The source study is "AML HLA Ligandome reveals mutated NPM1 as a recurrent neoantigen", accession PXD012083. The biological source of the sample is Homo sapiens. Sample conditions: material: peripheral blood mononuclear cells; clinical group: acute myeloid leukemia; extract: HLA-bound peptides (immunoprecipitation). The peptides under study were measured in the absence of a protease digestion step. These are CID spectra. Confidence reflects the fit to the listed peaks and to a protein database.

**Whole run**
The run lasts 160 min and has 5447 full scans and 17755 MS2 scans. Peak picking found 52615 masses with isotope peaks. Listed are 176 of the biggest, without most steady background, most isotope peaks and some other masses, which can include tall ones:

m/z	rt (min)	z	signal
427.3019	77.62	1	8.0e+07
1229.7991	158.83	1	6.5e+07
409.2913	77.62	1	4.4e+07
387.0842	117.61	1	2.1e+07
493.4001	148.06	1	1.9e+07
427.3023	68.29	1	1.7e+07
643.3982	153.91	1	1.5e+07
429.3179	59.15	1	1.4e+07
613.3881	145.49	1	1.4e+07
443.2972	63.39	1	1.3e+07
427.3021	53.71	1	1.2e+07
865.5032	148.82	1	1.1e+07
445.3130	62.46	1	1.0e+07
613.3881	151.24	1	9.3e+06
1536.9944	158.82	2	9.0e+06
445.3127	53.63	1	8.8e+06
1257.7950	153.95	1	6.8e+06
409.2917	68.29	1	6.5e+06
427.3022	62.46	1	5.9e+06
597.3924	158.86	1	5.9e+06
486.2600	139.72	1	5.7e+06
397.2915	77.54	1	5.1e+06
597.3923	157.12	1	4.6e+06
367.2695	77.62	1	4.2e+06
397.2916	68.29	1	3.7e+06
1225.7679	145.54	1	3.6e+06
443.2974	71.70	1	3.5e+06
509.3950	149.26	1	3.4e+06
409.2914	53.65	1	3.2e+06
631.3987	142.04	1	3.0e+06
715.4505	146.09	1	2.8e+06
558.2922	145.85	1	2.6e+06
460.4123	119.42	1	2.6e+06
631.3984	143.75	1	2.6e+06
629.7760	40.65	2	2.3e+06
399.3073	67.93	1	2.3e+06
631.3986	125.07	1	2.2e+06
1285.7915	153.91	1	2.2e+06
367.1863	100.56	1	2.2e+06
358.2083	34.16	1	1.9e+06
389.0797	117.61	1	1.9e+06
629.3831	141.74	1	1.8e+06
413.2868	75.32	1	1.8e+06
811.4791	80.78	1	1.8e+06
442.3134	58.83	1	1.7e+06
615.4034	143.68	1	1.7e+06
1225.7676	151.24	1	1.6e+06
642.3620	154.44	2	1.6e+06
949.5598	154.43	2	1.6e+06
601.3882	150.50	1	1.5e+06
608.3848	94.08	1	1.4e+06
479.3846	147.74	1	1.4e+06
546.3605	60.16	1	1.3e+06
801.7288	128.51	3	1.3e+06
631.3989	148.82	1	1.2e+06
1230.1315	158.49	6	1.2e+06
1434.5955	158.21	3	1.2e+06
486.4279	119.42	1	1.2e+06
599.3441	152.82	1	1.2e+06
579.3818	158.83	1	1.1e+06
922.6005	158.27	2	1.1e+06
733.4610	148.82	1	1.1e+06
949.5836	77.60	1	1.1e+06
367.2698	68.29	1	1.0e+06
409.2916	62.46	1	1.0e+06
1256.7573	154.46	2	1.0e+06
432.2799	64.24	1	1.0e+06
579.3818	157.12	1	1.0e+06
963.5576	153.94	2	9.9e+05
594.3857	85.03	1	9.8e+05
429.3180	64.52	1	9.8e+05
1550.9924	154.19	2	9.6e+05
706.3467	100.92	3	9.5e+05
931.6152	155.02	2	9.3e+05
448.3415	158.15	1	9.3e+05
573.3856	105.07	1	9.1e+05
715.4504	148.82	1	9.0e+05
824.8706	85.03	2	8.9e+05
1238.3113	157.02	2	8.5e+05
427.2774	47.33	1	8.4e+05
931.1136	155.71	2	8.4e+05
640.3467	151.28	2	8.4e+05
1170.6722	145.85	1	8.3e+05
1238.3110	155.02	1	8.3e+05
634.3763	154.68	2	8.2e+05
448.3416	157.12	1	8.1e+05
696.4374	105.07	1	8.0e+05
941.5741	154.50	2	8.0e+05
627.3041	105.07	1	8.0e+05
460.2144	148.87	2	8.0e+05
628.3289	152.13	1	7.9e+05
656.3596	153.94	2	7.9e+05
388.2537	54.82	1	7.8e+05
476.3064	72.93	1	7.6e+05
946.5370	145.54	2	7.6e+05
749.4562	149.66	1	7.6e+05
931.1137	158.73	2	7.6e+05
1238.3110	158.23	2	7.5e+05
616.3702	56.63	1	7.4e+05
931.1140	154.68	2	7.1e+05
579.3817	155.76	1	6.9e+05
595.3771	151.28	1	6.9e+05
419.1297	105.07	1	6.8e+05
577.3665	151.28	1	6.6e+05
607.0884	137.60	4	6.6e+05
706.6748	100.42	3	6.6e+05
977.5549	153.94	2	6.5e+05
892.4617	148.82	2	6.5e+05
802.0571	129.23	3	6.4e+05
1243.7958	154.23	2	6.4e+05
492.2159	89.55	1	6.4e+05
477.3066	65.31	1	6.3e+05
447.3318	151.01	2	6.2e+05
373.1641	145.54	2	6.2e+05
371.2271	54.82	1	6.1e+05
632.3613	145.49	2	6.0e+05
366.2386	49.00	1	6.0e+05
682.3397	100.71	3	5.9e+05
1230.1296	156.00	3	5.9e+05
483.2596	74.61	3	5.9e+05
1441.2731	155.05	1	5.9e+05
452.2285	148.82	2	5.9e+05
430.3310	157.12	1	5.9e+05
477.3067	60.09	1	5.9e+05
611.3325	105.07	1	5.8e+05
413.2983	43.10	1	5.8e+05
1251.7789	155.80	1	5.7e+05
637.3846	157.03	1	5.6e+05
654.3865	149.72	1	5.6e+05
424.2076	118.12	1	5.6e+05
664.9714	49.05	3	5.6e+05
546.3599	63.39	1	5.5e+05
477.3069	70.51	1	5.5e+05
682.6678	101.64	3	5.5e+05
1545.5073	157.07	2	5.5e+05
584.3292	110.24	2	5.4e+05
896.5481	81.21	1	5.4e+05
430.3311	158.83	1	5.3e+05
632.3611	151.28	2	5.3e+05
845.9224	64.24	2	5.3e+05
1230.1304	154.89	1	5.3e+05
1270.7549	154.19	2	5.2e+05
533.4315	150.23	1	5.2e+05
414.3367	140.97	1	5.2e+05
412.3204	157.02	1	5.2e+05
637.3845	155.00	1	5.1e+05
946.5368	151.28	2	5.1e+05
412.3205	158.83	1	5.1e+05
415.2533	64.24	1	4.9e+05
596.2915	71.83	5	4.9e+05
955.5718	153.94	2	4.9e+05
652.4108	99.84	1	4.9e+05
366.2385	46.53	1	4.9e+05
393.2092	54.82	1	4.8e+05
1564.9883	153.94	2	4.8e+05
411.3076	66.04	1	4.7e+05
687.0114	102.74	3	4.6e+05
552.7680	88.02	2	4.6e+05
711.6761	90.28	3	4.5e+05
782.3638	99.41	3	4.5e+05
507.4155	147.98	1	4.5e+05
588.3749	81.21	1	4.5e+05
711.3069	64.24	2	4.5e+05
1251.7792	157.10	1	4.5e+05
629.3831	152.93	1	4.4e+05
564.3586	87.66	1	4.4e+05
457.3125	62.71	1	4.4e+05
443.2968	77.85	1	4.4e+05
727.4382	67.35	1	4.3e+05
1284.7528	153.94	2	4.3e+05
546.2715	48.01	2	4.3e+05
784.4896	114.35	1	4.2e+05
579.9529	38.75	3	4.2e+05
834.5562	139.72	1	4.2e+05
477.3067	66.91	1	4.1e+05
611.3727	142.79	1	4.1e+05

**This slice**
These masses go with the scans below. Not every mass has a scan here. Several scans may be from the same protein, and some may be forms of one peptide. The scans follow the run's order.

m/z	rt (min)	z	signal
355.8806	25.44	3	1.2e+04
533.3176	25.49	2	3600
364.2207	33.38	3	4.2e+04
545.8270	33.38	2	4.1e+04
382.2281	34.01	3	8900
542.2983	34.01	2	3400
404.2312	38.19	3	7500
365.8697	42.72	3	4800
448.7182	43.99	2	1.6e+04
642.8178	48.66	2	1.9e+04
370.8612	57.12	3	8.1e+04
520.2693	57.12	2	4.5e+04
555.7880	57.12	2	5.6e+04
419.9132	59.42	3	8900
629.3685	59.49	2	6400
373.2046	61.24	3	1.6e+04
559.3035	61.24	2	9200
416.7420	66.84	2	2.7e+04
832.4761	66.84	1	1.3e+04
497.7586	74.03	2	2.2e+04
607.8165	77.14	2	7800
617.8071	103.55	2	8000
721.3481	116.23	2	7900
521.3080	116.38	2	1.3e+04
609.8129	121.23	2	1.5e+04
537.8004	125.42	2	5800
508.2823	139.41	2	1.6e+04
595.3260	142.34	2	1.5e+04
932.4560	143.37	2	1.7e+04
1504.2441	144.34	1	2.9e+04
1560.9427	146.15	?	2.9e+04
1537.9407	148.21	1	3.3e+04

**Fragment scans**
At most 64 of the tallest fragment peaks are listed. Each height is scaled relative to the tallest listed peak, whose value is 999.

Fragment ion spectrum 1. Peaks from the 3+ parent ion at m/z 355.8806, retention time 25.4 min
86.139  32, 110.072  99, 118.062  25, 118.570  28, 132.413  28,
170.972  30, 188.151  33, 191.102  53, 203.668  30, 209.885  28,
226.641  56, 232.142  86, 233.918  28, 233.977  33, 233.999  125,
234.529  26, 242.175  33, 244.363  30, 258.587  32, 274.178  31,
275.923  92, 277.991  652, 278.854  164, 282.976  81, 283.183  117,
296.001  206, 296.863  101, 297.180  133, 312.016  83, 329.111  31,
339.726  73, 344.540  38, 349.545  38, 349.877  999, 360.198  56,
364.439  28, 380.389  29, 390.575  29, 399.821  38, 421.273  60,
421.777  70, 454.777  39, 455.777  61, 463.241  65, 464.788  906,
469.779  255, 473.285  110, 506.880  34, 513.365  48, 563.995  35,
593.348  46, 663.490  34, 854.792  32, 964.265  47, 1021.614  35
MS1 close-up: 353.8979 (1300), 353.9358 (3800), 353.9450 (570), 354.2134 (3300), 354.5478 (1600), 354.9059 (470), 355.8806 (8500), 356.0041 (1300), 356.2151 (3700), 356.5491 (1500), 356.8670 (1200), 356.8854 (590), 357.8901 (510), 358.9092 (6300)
What it could be: {"HSRVILQGR": "99%"}
Peak labels: 232.142 -> y2 +GR, 360.198 -> y3 +Q, 473.285 -> y4 +L, 421.273 -> y7^2 +RVI, 464.788 -> y8^2 +S, 191.102 -> b3^2 +HSR, 593.348 -> b5 +VI, 297.180 -> b5^2, 455.777 -> y8-H2O^2, 463.241 -> b4-NH3, 349.877 -> prec-H2O^3, 110.072 -> imm. H

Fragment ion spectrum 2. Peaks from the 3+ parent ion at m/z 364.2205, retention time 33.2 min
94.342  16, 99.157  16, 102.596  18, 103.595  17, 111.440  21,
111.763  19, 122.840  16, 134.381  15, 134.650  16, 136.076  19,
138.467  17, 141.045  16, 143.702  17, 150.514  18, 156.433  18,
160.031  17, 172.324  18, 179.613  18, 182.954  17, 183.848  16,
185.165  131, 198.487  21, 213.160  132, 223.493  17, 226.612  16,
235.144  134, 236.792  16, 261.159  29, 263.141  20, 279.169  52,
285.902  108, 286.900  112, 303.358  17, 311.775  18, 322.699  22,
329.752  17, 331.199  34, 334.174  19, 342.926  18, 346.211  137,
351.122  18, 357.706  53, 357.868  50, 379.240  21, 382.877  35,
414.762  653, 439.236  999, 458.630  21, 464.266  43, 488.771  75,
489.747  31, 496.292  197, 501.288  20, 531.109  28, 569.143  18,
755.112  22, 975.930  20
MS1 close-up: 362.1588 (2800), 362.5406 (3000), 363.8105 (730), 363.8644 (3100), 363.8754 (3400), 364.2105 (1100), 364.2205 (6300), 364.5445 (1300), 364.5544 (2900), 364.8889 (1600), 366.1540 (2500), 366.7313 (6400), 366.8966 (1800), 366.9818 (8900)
What it could be: {"VYALKRQGR": "95%"}
Peak labels: 322.699 -> y5^2, 379.240 -> y6^2 +L, 414.762 -> y7^2 +A, 496.292 -> y8^2 +Y, 331.199 -> y8^3, 263.141 -> b2 +VY, 334.174 -> b3 +A, 235.144 -> a2, 136.076 -> imm. Y

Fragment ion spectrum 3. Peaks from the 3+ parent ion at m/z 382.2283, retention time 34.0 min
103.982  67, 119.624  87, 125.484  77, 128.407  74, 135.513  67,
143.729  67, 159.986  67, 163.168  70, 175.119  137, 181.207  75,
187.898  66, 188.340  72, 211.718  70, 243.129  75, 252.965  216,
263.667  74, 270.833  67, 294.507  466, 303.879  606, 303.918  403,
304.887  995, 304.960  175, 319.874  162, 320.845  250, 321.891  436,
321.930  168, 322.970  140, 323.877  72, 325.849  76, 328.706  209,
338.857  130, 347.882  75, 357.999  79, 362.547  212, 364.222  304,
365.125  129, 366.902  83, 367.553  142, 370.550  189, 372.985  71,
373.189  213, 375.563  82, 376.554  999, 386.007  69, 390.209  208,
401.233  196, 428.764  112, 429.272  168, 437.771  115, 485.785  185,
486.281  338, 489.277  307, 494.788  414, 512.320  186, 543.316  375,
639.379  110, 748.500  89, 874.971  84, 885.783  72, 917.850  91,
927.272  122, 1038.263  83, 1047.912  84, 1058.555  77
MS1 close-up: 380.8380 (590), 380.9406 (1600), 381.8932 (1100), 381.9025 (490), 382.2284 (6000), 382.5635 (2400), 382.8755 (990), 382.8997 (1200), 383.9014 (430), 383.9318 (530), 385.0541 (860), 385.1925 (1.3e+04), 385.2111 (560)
What it could be: {"RMIVRVTNR": "99%"}
Peak labels: 175.119 -> y1 +R, 390.209 -> y3 +TN, 489.277 -> y4 +V, 429.272 -> y7^2 +IVR, 494.788 -> y8^2 +M, 401.233 -> b3 +RMI, 328.706 -> b5^2 +VR, 428.764 -> b7^2 +VT, 485.785 -> b8^2 +N, 373.189 -> y3-NH3, 486.281 -> y8-NH3^2, 639.379 -> b5-NH3, 376.554 -> prec-NH3^3

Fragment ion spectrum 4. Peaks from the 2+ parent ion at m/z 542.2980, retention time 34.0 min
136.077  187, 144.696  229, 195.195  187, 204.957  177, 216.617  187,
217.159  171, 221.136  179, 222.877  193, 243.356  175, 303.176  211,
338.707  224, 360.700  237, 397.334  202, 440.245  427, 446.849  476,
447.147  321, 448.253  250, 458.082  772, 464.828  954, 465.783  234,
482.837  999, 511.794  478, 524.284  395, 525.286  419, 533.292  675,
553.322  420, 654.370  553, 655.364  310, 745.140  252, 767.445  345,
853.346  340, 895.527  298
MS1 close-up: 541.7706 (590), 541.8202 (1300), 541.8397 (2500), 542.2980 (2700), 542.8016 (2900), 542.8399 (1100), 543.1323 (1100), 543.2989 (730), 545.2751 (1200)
What it could be: {"STQLTIHQR": "99%"}
Peak labels: 303.176 -> y2 +QR, 440.245 -> y3 +H, 553.322 -> y4 +I, 654.370 -> y5 +T, 767.445 -> y6 +L, 895.527 -> y7 +Q, 448.253 -> y7^2, 533.292 -> prec-H2O^2

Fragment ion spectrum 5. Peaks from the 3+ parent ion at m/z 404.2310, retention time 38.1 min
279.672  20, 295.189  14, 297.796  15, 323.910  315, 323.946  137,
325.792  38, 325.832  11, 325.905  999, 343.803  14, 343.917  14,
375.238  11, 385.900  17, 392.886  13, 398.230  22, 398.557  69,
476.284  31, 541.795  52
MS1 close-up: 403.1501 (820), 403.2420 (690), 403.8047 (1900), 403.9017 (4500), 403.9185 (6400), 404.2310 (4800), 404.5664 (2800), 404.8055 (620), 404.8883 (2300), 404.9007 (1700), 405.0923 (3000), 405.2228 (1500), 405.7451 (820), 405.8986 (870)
What it could be: {"KSYDKITVTR": "90%"}
Peak labels: 375.238 -> y3 +VTR, 476.284 -> y4 +T, 295.189 -> y5^2 +I, 541.795 -> y9^2, 398.230 -> prec-H2O^3, 398.557 -> prec-NH3^3

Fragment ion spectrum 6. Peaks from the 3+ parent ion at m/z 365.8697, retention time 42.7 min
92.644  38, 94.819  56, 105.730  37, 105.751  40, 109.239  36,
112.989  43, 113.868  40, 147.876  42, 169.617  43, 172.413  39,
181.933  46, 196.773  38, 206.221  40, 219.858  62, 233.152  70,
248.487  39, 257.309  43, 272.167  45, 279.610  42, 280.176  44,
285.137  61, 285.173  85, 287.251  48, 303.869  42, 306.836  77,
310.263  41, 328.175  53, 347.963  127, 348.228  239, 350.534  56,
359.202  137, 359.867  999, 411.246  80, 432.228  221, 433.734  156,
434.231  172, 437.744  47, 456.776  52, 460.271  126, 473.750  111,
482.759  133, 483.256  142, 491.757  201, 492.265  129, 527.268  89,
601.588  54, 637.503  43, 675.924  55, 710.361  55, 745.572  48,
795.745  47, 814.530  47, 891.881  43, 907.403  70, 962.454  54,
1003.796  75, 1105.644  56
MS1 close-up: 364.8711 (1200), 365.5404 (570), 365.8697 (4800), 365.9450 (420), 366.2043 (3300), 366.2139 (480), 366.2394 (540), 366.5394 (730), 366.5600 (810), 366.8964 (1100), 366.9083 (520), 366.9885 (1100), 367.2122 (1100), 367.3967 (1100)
What it could be: {"HFIEKAHTL": "95%"}
Peak labels: 233.152 -> y2 +TL, 285.173 -> y5^2 +KAH, 285.137 -> b2 +HF, 527.268 -> b4 +IE, 432.228 -> b7^2 +KAH, 482.759 -> b8^2 +T, 473.750 -> b8-H2O^2, 359.867 -> prec-H2O^3, 483.256 -> b8^2 iso1

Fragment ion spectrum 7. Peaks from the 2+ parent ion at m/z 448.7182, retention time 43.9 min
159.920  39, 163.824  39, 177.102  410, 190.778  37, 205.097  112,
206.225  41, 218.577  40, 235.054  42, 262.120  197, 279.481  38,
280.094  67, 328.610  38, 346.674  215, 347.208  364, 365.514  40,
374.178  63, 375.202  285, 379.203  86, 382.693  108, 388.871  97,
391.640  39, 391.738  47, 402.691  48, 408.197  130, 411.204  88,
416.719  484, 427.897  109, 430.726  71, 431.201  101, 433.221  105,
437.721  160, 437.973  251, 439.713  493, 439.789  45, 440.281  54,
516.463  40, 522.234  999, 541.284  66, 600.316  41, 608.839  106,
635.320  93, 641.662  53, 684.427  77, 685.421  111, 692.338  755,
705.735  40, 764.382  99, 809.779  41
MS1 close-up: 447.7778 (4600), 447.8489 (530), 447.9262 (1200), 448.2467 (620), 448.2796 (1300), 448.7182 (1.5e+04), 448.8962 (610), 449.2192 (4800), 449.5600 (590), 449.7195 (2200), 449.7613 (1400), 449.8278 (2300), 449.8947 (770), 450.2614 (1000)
What it could be: {"GFGINKM[+15.9949]GG": "99%"}
Peak labels: 280.094 -> y3 +M[+15.9949]GG, 408.197 -> y4 +K, 522.234 -> y5 +N, 635.320 -> y6 +I, 692.338 -> y7 +G, 346.674 -> y7^2, 205.097 -> b2 +GF, 262.120 -> b3 +G, 375.202 -> b4 +I, 764.382 -> b7 +NKM[+15.9949], 382.693 -> b7^2, 411.204 -> b8^2 +G, 600.316 -> b6-NH3, 374.178 -> b7-NH3^2, 402.691 -> b8-NH3^2, 177.102 -> a2, 347.208 -> a4, 416.719 -> prec-CH4SO^2, 439.713 -> prec-H2O^2

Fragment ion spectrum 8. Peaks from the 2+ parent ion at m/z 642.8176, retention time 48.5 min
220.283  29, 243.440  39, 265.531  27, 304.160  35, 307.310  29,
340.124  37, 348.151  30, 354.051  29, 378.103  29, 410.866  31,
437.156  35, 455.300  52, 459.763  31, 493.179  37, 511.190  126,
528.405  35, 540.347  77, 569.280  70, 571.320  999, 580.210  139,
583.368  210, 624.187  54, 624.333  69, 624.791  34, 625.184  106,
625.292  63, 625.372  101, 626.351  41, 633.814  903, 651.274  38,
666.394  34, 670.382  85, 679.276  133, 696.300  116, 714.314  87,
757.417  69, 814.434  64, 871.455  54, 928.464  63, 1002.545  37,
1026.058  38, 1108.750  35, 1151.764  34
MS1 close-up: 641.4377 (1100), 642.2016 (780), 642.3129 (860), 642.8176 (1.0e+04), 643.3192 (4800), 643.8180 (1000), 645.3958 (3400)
What it could be: {"QGGGGGGGSVPGIER": "90%"}
Peak labels: 304.160 -> y2 +ER, 571.320 -> y5 +PGI, 670.382 -> y6 +V, 757.417 -> y7 +S, 814.434 -> y8 +G, 871.455 -> y9 +G, 714.314 -> b10, 340.124 -> b5-NH3, 511.190 -> b8-NH3, 696.300 -> b10-H2O, 633.814 -> prec-H2O^2

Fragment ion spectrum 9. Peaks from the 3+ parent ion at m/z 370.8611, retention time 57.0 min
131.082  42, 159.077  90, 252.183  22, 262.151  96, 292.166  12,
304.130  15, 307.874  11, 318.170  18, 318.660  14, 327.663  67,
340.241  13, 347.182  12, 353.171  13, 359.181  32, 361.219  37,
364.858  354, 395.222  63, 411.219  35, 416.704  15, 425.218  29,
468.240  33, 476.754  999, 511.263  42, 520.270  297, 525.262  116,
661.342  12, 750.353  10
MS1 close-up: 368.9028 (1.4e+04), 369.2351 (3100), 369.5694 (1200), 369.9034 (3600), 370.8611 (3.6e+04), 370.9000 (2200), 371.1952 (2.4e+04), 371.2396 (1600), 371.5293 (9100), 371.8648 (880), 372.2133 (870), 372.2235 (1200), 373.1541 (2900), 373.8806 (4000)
What it could be: {"ASYKWNVSR": "99%"}
Peak labels: 262.151 -> y2 +SR, 361.219 -> y3 +V, 661.342 -> y5 +WN, 395.222 -> y6^2 +K, 476.754 -> y7^2 +Y, 318.170 -> y7^3, 520.270 -> y8^2 +S, 347.182 -> y8^3, 159.077 -> b2 +AS, 318.660 -> b5^2 +YKW, 750.353 -> b6 +N, 425.218 -> b7^2 +V, 468.240 -> y7-NH3^2, 511.263 -> y8-H2O^2, 304.130 -> b3-H2O, 416.704 -> b7-NH3^2, 131.082 -> a2, 364.858 -> prec-H2O^3, 292.166 -> internal-YK

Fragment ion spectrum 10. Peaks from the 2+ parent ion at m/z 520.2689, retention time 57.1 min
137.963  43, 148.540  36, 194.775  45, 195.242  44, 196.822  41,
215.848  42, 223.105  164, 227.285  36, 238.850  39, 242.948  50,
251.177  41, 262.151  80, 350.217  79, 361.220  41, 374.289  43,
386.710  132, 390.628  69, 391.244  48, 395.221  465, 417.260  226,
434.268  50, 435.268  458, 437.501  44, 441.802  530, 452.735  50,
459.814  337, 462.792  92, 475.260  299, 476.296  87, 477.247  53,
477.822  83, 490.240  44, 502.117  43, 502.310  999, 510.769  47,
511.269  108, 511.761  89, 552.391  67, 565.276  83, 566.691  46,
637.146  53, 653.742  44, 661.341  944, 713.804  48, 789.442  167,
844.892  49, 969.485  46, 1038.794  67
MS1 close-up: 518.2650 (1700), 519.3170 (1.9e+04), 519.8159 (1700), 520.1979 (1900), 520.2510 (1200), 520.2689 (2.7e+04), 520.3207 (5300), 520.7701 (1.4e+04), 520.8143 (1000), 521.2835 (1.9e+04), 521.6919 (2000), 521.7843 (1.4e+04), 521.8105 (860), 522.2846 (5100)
Against scan 9, this peptide measures about 71.04 Da lighter. The peaks in common include scan 9's y2, y3, y5 and y6^2.
What it could be: {"SYKWNVSR": "99%"}
Peak labels: 262.151 -> y2 +SR, 361.220 -> y3 +V, 475.260 -> y4 +N, 661.341 -> y5 +W, 789.442 -> y6 +K, 395.221 -> y6^2, 565.276 -> b4, 386.710 -> y6-NH3^2, 223.105 -> a2, 511.269 -> prec-H2O^2, 511.761 -> prec-NH3^2

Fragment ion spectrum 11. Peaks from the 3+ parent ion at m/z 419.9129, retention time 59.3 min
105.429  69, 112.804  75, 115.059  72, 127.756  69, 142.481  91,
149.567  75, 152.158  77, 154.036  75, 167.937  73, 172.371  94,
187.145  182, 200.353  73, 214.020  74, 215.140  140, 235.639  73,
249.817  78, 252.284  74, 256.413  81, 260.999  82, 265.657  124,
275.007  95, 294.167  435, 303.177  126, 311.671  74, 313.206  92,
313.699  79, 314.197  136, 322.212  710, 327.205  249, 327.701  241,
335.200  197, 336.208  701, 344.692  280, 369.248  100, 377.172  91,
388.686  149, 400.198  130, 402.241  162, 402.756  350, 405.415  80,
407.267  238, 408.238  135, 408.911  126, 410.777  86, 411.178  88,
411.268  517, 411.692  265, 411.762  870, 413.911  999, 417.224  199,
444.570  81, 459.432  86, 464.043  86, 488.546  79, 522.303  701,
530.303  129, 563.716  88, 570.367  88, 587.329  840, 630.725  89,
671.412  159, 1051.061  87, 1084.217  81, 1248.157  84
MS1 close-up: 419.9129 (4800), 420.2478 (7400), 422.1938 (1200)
What it could be: {"TLKNLTGLNQR": "99%"}
Peak labels: 303.177 -> y2 +QR, 417.224 -> y3 +N, 530.303 -> y4 +L, 265.657 -> y4^2, 587.329 -> y5 +G, 294.167 -> y5^2, 344.692 -> y6^2 +T, 522.303 -> y9^2 +KNL, 215.140 -> b2 +TL, 570.367 -> b5 +KNL, 671.412 -> b6 +T, 336.208 -> b6^2, 400.198 -> y3-NH3, 327.205 -> b6-H2O^2, 187.145 -> a2, 413.911 -> prec-H2O^3

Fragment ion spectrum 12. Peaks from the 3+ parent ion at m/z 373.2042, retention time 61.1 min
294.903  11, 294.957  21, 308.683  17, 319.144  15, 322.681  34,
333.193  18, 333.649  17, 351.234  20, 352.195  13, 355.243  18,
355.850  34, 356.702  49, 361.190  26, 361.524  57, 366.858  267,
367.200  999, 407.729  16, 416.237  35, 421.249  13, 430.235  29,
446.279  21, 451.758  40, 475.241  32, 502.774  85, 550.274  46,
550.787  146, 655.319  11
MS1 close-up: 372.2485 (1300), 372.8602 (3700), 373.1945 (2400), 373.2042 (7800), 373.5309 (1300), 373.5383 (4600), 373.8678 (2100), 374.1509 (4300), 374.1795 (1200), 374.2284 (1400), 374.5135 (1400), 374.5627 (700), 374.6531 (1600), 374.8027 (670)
What it could be: {"QSAKEQIKW": "99%"}
Peak labels: 333.193 -> y2 +KW, 446.279 -> y3 +I, 352.195 -> y5^2 +EQ, 416.237 -> y6^2 +K, 451.758 -> y7^2 +A, 407.729 -> y6-NH3^2, 367.200 -> prec-H2O^3

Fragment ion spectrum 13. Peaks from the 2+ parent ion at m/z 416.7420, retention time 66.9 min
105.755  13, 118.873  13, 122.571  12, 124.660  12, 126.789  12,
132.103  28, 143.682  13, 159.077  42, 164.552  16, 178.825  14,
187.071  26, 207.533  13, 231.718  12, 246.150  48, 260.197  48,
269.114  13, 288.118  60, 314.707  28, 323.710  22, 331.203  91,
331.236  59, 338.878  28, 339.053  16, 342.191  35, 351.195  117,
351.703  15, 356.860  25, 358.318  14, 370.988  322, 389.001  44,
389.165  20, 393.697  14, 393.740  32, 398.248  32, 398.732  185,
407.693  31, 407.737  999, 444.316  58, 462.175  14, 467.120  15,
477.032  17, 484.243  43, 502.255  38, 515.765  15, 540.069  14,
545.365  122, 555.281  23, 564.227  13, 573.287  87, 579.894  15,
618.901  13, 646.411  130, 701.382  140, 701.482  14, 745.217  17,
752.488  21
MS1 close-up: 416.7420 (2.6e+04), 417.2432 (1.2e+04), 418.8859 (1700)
What it could be: {"DATTIAKI": "99%"}
Peak labels: 132.103 -> y1 +I, 260.197 -> y2 +K, 331.236 -> y3 +A, 444.316 -> y4 +I, 545.365 -> y5 +T, 646.411 -> y6 +T, 323.710 -> y6^2, 187.071 -> b2 +DA, 288.118 -> b3 +T, 389.165 -> b4 +T, 502.255 -> b5 +I, 573.287 -> b6 +A, 701.382 -> b7 +K, 351.195 -> b7^2, 314.707 -> y6-H2O^2, 484.243 -> b5-H2O, 555.281 -> b6-H2O, 342.191 -> b7-H2O^2, 159.077 -> a2, 407.737 -> prec-H2O^2

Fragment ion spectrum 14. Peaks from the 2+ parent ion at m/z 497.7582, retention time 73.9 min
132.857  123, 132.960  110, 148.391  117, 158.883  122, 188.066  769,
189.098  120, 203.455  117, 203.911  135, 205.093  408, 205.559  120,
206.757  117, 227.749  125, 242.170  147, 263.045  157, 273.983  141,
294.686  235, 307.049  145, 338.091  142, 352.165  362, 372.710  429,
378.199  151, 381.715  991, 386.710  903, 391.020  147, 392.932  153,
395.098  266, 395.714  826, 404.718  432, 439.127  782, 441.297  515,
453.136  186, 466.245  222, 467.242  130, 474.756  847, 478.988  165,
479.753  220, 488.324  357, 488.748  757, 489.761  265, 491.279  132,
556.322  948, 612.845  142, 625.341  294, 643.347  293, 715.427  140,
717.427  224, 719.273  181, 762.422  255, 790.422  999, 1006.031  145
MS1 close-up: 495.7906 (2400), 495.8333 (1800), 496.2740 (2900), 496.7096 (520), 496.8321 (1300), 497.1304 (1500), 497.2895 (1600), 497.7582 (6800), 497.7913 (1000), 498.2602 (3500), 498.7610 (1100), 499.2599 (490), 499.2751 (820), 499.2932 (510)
What it could be: {"RVGKDSFW": "90%"}
Peak labels: 205.093 -> y1 +W, 352.165 -> y2 +F, 441.297 -> b4, 556.322 -> b5 +D, 643.347 -> b6 +S, 790.422 -> b7 +F, 395.714 -> b7^2, 625.341 -> b6-H2O, 386.710 -> b7-H2O^2, 762.422 -> a7, 488.748 -> prec-H2O^2

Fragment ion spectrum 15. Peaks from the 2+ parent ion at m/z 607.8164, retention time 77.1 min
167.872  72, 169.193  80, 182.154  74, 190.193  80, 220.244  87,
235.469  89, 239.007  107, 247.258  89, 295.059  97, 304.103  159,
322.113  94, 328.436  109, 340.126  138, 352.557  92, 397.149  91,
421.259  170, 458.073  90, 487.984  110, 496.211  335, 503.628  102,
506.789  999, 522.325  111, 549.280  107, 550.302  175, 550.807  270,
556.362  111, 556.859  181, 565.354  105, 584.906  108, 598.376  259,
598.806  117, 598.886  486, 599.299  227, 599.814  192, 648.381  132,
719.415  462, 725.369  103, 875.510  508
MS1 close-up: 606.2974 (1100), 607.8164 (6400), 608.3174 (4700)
What it could be: {"DSHGVAQVRFV": "99%"}
Peak labels: 421.259 -> y3 +RFV, 648.381 -> y5 +QV, 719.415 -> y6 +A, 875.510 -> y8 +GV, 506.789 -> y9^2 +H, 550.302 -> y10^2 +S, 340.126 -> b3 +DSH, 397.149 -> b4 +G, 496.211 -> b5 +V, 549.280 -> b10^2, 322.113 -> b3-H2O, 598.806 -> prec-H2O^2, 599.299 -> prec-NH3^2

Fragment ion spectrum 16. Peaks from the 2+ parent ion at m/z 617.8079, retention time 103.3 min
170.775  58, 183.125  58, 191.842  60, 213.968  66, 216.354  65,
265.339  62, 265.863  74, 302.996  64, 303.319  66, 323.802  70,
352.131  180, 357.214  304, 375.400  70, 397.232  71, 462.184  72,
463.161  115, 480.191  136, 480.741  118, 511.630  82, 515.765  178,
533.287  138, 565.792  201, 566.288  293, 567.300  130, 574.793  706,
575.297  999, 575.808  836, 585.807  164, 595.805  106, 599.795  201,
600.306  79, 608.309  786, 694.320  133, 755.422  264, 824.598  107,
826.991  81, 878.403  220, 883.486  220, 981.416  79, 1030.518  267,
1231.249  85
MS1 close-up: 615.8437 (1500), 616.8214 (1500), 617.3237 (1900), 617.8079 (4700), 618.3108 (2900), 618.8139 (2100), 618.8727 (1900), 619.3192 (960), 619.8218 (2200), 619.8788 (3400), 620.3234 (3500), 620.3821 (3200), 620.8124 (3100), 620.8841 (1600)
What it could be: {"KIDPSTLQM[+15.9949]W": "99%"}
Peak labels: 352.131 -> y2 +M[+15.9949]W, 480.191 -> y3 +Q, 694.320 -> y5 +TL, 878.403 -> y7 +PS, 357.214 -> b3 +KID, 755.422 -> b7, 883.486 -> b8 +Q, 1030.518 -> b9 +M[+15.9949], 515.765 -> b9^2, 463.161 -> y3-NH3, 585.807 -> prec-CH4SO^2

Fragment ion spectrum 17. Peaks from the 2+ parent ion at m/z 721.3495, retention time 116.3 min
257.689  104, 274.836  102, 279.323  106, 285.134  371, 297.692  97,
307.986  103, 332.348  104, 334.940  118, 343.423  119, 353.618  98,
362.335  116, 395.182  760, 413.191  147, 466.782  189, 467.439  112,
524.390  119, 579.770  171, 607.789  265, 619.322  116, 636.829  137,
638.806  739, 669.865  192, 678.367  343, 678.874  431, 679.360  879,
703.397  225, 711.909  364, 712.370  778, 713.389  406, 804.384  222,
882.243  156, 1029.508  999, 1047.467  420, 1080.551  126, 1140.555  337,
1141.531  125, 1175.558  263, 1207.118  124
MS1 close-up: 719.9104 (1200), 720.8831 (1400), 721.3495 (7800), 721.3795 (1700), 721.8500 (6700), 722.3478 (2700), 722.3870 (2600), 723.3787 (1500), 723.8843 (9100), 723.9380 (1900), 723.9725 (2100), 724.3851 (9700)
What it could be: {"HFQPFFNEKTF": "99%"}
Peak labels: 1029.508 -> y8, 285.134 -> b2 +HF, 413.191 -> b3 +Q, 804.384 -> b6 +PFF, 1047.467 -> b8 +NE, 1175.558 -> b9 +K, 638.806 -> b10^2 +T, 395.182 -> b3-H2O, 579.770 -> b9-NH3^2

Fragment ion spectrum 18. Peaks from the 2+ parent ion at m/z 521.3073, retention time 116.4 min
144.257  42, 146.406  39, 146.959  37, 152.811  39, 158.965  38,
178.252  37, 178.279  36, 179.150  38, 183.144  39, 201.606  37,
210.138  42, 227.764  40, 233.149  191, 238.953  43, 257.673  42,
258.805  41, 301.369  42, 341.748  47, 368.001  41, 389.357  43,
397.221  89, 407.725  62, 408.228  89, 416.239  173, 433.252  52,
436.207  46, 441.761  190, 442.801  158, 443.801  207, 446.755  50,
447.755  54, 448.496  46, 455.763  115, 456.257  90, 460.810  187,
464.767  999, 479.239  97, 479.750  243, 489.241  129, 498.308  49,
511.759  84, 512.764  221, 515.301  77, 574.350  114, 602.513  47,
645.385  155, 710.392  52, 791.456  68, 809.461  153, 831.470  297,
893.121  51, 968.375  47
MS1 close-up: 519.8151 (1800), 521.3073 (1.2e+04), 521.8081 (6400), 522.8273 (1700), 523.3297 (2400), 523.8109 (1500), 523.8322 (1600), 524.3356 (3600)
What it could be: {"LPWANKVTI": "99%"}
Peak labels: 233.149 -> y2 +TI, 574.350 -> y5 +NKV, 645.385 -> y6 +A, 831.470 -> y7 +W, 416.239 -> y7^2, 464.767 -> y8^2 +P, 397.221 -> b3 +LPW, 710.392 -> b6 +ANK, 809.461 -> b7 +V, 455.763 -> b8^2 +T, 407.725 -> y7-NH3^2, 456.257 -> y8-NH3^2, 791.456 -> b7-H2O, 446.755 -> b8-H2O^2

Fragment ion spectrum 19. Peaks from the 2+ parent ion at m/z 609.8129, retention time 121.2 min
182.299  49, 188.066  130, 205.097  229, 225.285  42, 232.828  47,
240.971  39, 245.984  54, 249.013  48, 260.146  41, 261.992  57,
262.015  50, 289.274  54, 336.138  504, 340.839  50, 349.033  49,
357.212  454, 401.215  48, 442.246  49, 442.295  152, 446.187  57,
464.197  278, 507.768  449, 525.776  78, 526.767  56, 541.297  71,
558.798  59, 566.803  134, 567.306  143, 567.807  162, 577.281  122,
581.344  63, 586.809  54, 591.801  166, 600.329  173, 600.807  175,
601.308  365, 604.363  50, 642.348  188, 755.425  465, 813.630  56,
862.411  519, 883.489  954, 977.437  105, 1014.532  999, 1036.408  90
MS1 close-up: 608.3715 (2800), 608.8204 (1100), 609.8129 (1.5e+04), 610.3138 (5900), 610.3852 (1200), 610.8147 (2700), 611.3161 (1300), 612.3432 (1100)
Compared with scan 16, the neutral mass is about 15.99 Da lighter. Shared peaks include scan 16's b3, b7 and b8. Shifted by that mass, divided by the ion's charge: that scan's b9 to 1014.532, b9^2 to 507.768, y2 to 336.138, y3 to 464.197, y7 to 862.411.
What it could be: {"KIDPSTLQMW": "99%"}
Peak labels: 205.097 -> y1 +W, 336.138 -> y2 +M, 464.197 -> y3 +Q, 577.281 -> y4 +L, 862.411 -> y7 +PST, 977.437 -> y8 +D, 357.212 -> b3 +KID, 541.297 -> b5 +PS, 642.348 -> b6 +T, 755.425 -> b7 +L, 883.489 -> b8 +Q, 442.246 -> b8^2, 1014.532 -> b9 +M, 507.768 -> b9^2, 446.187 -> y3-H2O, 600.807 -> prec-H2O^2, 601.308 -> prec-NH3^2

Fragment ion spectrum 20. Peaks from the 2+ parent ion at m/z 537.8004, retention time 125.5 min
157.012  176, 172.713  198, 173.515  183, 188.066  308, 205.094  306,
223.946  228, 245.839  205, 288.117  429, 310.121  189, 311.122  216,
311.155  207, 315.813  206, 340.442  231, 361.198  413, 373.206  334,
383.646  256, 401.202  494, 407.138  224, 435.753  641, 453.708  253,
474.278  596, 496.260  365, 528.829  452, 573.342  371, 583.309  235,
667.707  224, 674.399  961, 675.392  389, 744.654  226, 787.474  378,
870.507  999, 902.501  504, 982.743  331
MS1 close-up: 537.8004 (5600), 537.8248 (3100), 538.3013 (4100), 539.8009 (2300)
What it could be: {"TADITVLRW": "99%"}
Peak labels: 205.094 -> y1 +W, 361.198 -> y2 +R, 474.278 -> y3 +L, 573.342 -> y4 +V, 674.399 -> y5 +T, 787.474 -> y6 +I, 902.501 -> y7 +D, 288.117 -> b3 +TAD, 401.202 -> b4 +I, 870.507 -> b8, 435.753 -> b8^2, 583.309 -> b6-H2O, 373.206 -> a4

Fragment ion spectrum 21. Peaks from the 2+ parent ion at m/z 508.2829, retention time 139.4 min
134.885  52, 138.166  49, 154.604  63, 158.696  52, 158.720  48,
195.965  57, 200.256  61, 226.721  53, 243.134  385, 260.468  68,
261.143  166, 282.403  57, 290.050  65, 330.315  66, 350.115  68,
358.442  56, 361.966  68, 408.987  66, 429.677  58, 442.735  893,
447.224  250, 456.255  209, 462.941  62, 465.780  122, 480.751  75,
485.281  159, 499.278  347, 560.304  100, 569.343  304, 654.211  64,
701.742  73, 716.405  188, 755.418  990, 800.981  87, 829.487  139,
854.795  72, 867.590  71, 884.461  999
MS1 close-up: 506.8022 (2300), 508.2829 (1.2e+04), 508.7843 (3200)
What it could be: {"DALRLWEI": "99%"}
Peak labels: 261.143 -> y2 +EI, 447.224 -> y3 +W, 560.304 -> y4 +L, 716.405 -> y5 +R, 829.487 -> y6 +L, 456.255 -> b4, 569.343 -> b5 +L, 755.418 -> b6 +W, 884.461 -> b7 +E, 442.735 -> b7^2, 243.134 -> y2-H2O, 499.278 -> prec-H2O^2

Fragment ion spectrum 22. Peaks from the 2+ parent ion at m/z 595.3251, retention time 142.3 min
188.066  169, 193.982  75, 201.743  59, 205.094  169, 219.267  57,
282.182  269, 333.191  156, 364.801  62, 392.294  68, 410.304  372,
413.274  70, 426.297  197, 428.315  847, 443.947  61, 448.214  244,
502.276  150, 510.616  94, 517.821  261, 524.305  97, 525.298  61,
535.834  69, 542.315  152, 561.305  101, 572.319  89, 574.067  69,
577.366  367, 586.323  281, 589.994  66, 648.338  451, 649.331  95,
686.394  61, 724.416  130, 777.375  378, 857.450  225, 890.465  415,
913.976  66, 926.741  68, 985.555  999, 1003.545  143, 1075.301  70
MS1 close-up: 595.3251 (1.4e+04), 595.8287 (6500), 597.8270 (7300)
What it could be: {"VSILESLDKW": "99%"}
Peak labels: 205.094 -> y1 +W, 333.191 -> y2 +K, 448.214 -> y3 +D, 561.305 -> y4 +L, 648.338 -> y5 +S, 777.375 -> y6 +E, 890.465 -> y7 +L, 1003.545 -> y8 +I, 502.276 -> y8^2, 413.274 -> b4, 542.315 -> b5 +E, 857.450 -> b8 +SLD, 985.555 -> b9 +K, 282.182 -> b3-H2O, 524.305 -> b5-H2O, 724.416 -> b7-H2O, 586.323 -> prec-H2O^2

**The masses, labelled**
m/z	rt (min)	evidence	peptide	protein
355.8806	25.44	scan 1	HSRVILQGR	PTPN6
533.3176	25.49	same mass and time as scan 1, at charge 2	HSRVILQGR	PTPN6
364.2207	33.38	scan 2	VYALKRQGR	H4C1
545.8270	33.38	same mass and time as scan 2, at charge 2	VYALKRQGR	H4C1
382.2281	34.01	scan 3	RMIVRVTNR	RPL5
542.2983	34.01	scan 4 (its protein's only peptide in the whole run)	STQLTIHQR	ZNF7 (rests on one peptide)
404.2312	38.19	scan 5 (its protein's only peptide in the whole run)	KSYDKITVTR	RIN3 (rests on one peptide)
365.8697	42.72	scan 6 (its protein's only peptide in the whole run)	HFIEKAHTL	ATP13A1 (rests on one peptide)
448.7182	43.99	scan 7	GFGINKM[+15.9949]GG	HNRNPM
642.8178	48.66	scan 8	QGGGGGGGSVPGIER	HNRNPM
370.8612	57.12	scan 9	ASYKWNVSR	PRPF8
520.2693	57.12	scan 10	SYKWNVSR	PRPF8
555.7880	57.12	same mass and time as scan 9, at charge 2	ASYKWNVSR	PRPF8
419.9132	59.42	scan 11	TLKNLTGLNQR	COQ9
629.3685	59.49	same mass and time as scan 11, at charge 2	TLKNLTGLNQR	COQ9
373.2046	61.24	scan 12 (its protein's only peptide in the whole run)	QSAKEQIKW	COPZ1 (or a close relative) (rests on one peptide)
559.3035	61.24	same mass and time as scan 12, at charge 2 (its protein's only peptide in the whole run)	QSAKEQIKW	COPZ1 (or a close relative) (rests on one peptide)
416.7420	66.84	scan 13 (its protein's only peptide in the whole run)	DATTIAKI	PIK3CG (rests on one peptide)
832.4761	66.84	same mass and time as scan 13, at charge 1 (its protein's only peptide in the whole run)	DATTIAKI	PIK3CG (rests on one peptide)
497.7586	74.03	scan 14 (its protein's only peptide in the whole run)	RVGKDSFW	DBNL (rests on one peptide)
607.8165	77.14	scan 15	DSHGVAQVRFV	RPS13
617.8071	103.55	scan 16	KIDPSTLQM[+15.9949]W	OGT
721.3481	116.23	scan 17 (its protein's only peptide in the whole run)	HFQPFFNEKTF	F2 of Bos taurus, a contaminant (rests on one peptide)
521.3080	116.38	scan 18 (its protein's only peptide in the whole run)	LPWANKVTI	PKHD1L1 (rests on one peptide)
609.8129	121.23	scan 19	KIDPSTLQMW	OGT
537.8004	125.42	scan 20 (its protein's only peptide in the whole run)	TADITVLRW	IFT140 (rests on one peptide)
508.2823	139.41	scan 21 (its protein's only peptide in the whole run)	DALRLWEI	ALOX12 (or a close relative) (rests on one peptide)
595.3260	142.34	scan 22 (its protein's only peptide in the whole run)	VSILESLDKW	PRKAR1A (rests on one peptide)
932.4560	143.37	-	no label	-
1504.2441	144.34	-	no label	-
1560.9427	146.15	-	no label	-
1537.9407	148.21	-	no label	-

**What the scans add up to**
- Scans 7 and 8: 2 peptides of Heterogeneous nuclear ribonucleoprotein M (HNRNPM, P52272). These scans cover residues 340-348 and 389-403 of its 730 residues.
- Scans 9 and 10: 2 peptides of Pre-mRNA-processing-splicing factor 8 (PRPF8, Q6P2Q9). These scans cover residues 1633-1641 of its 2335 residues.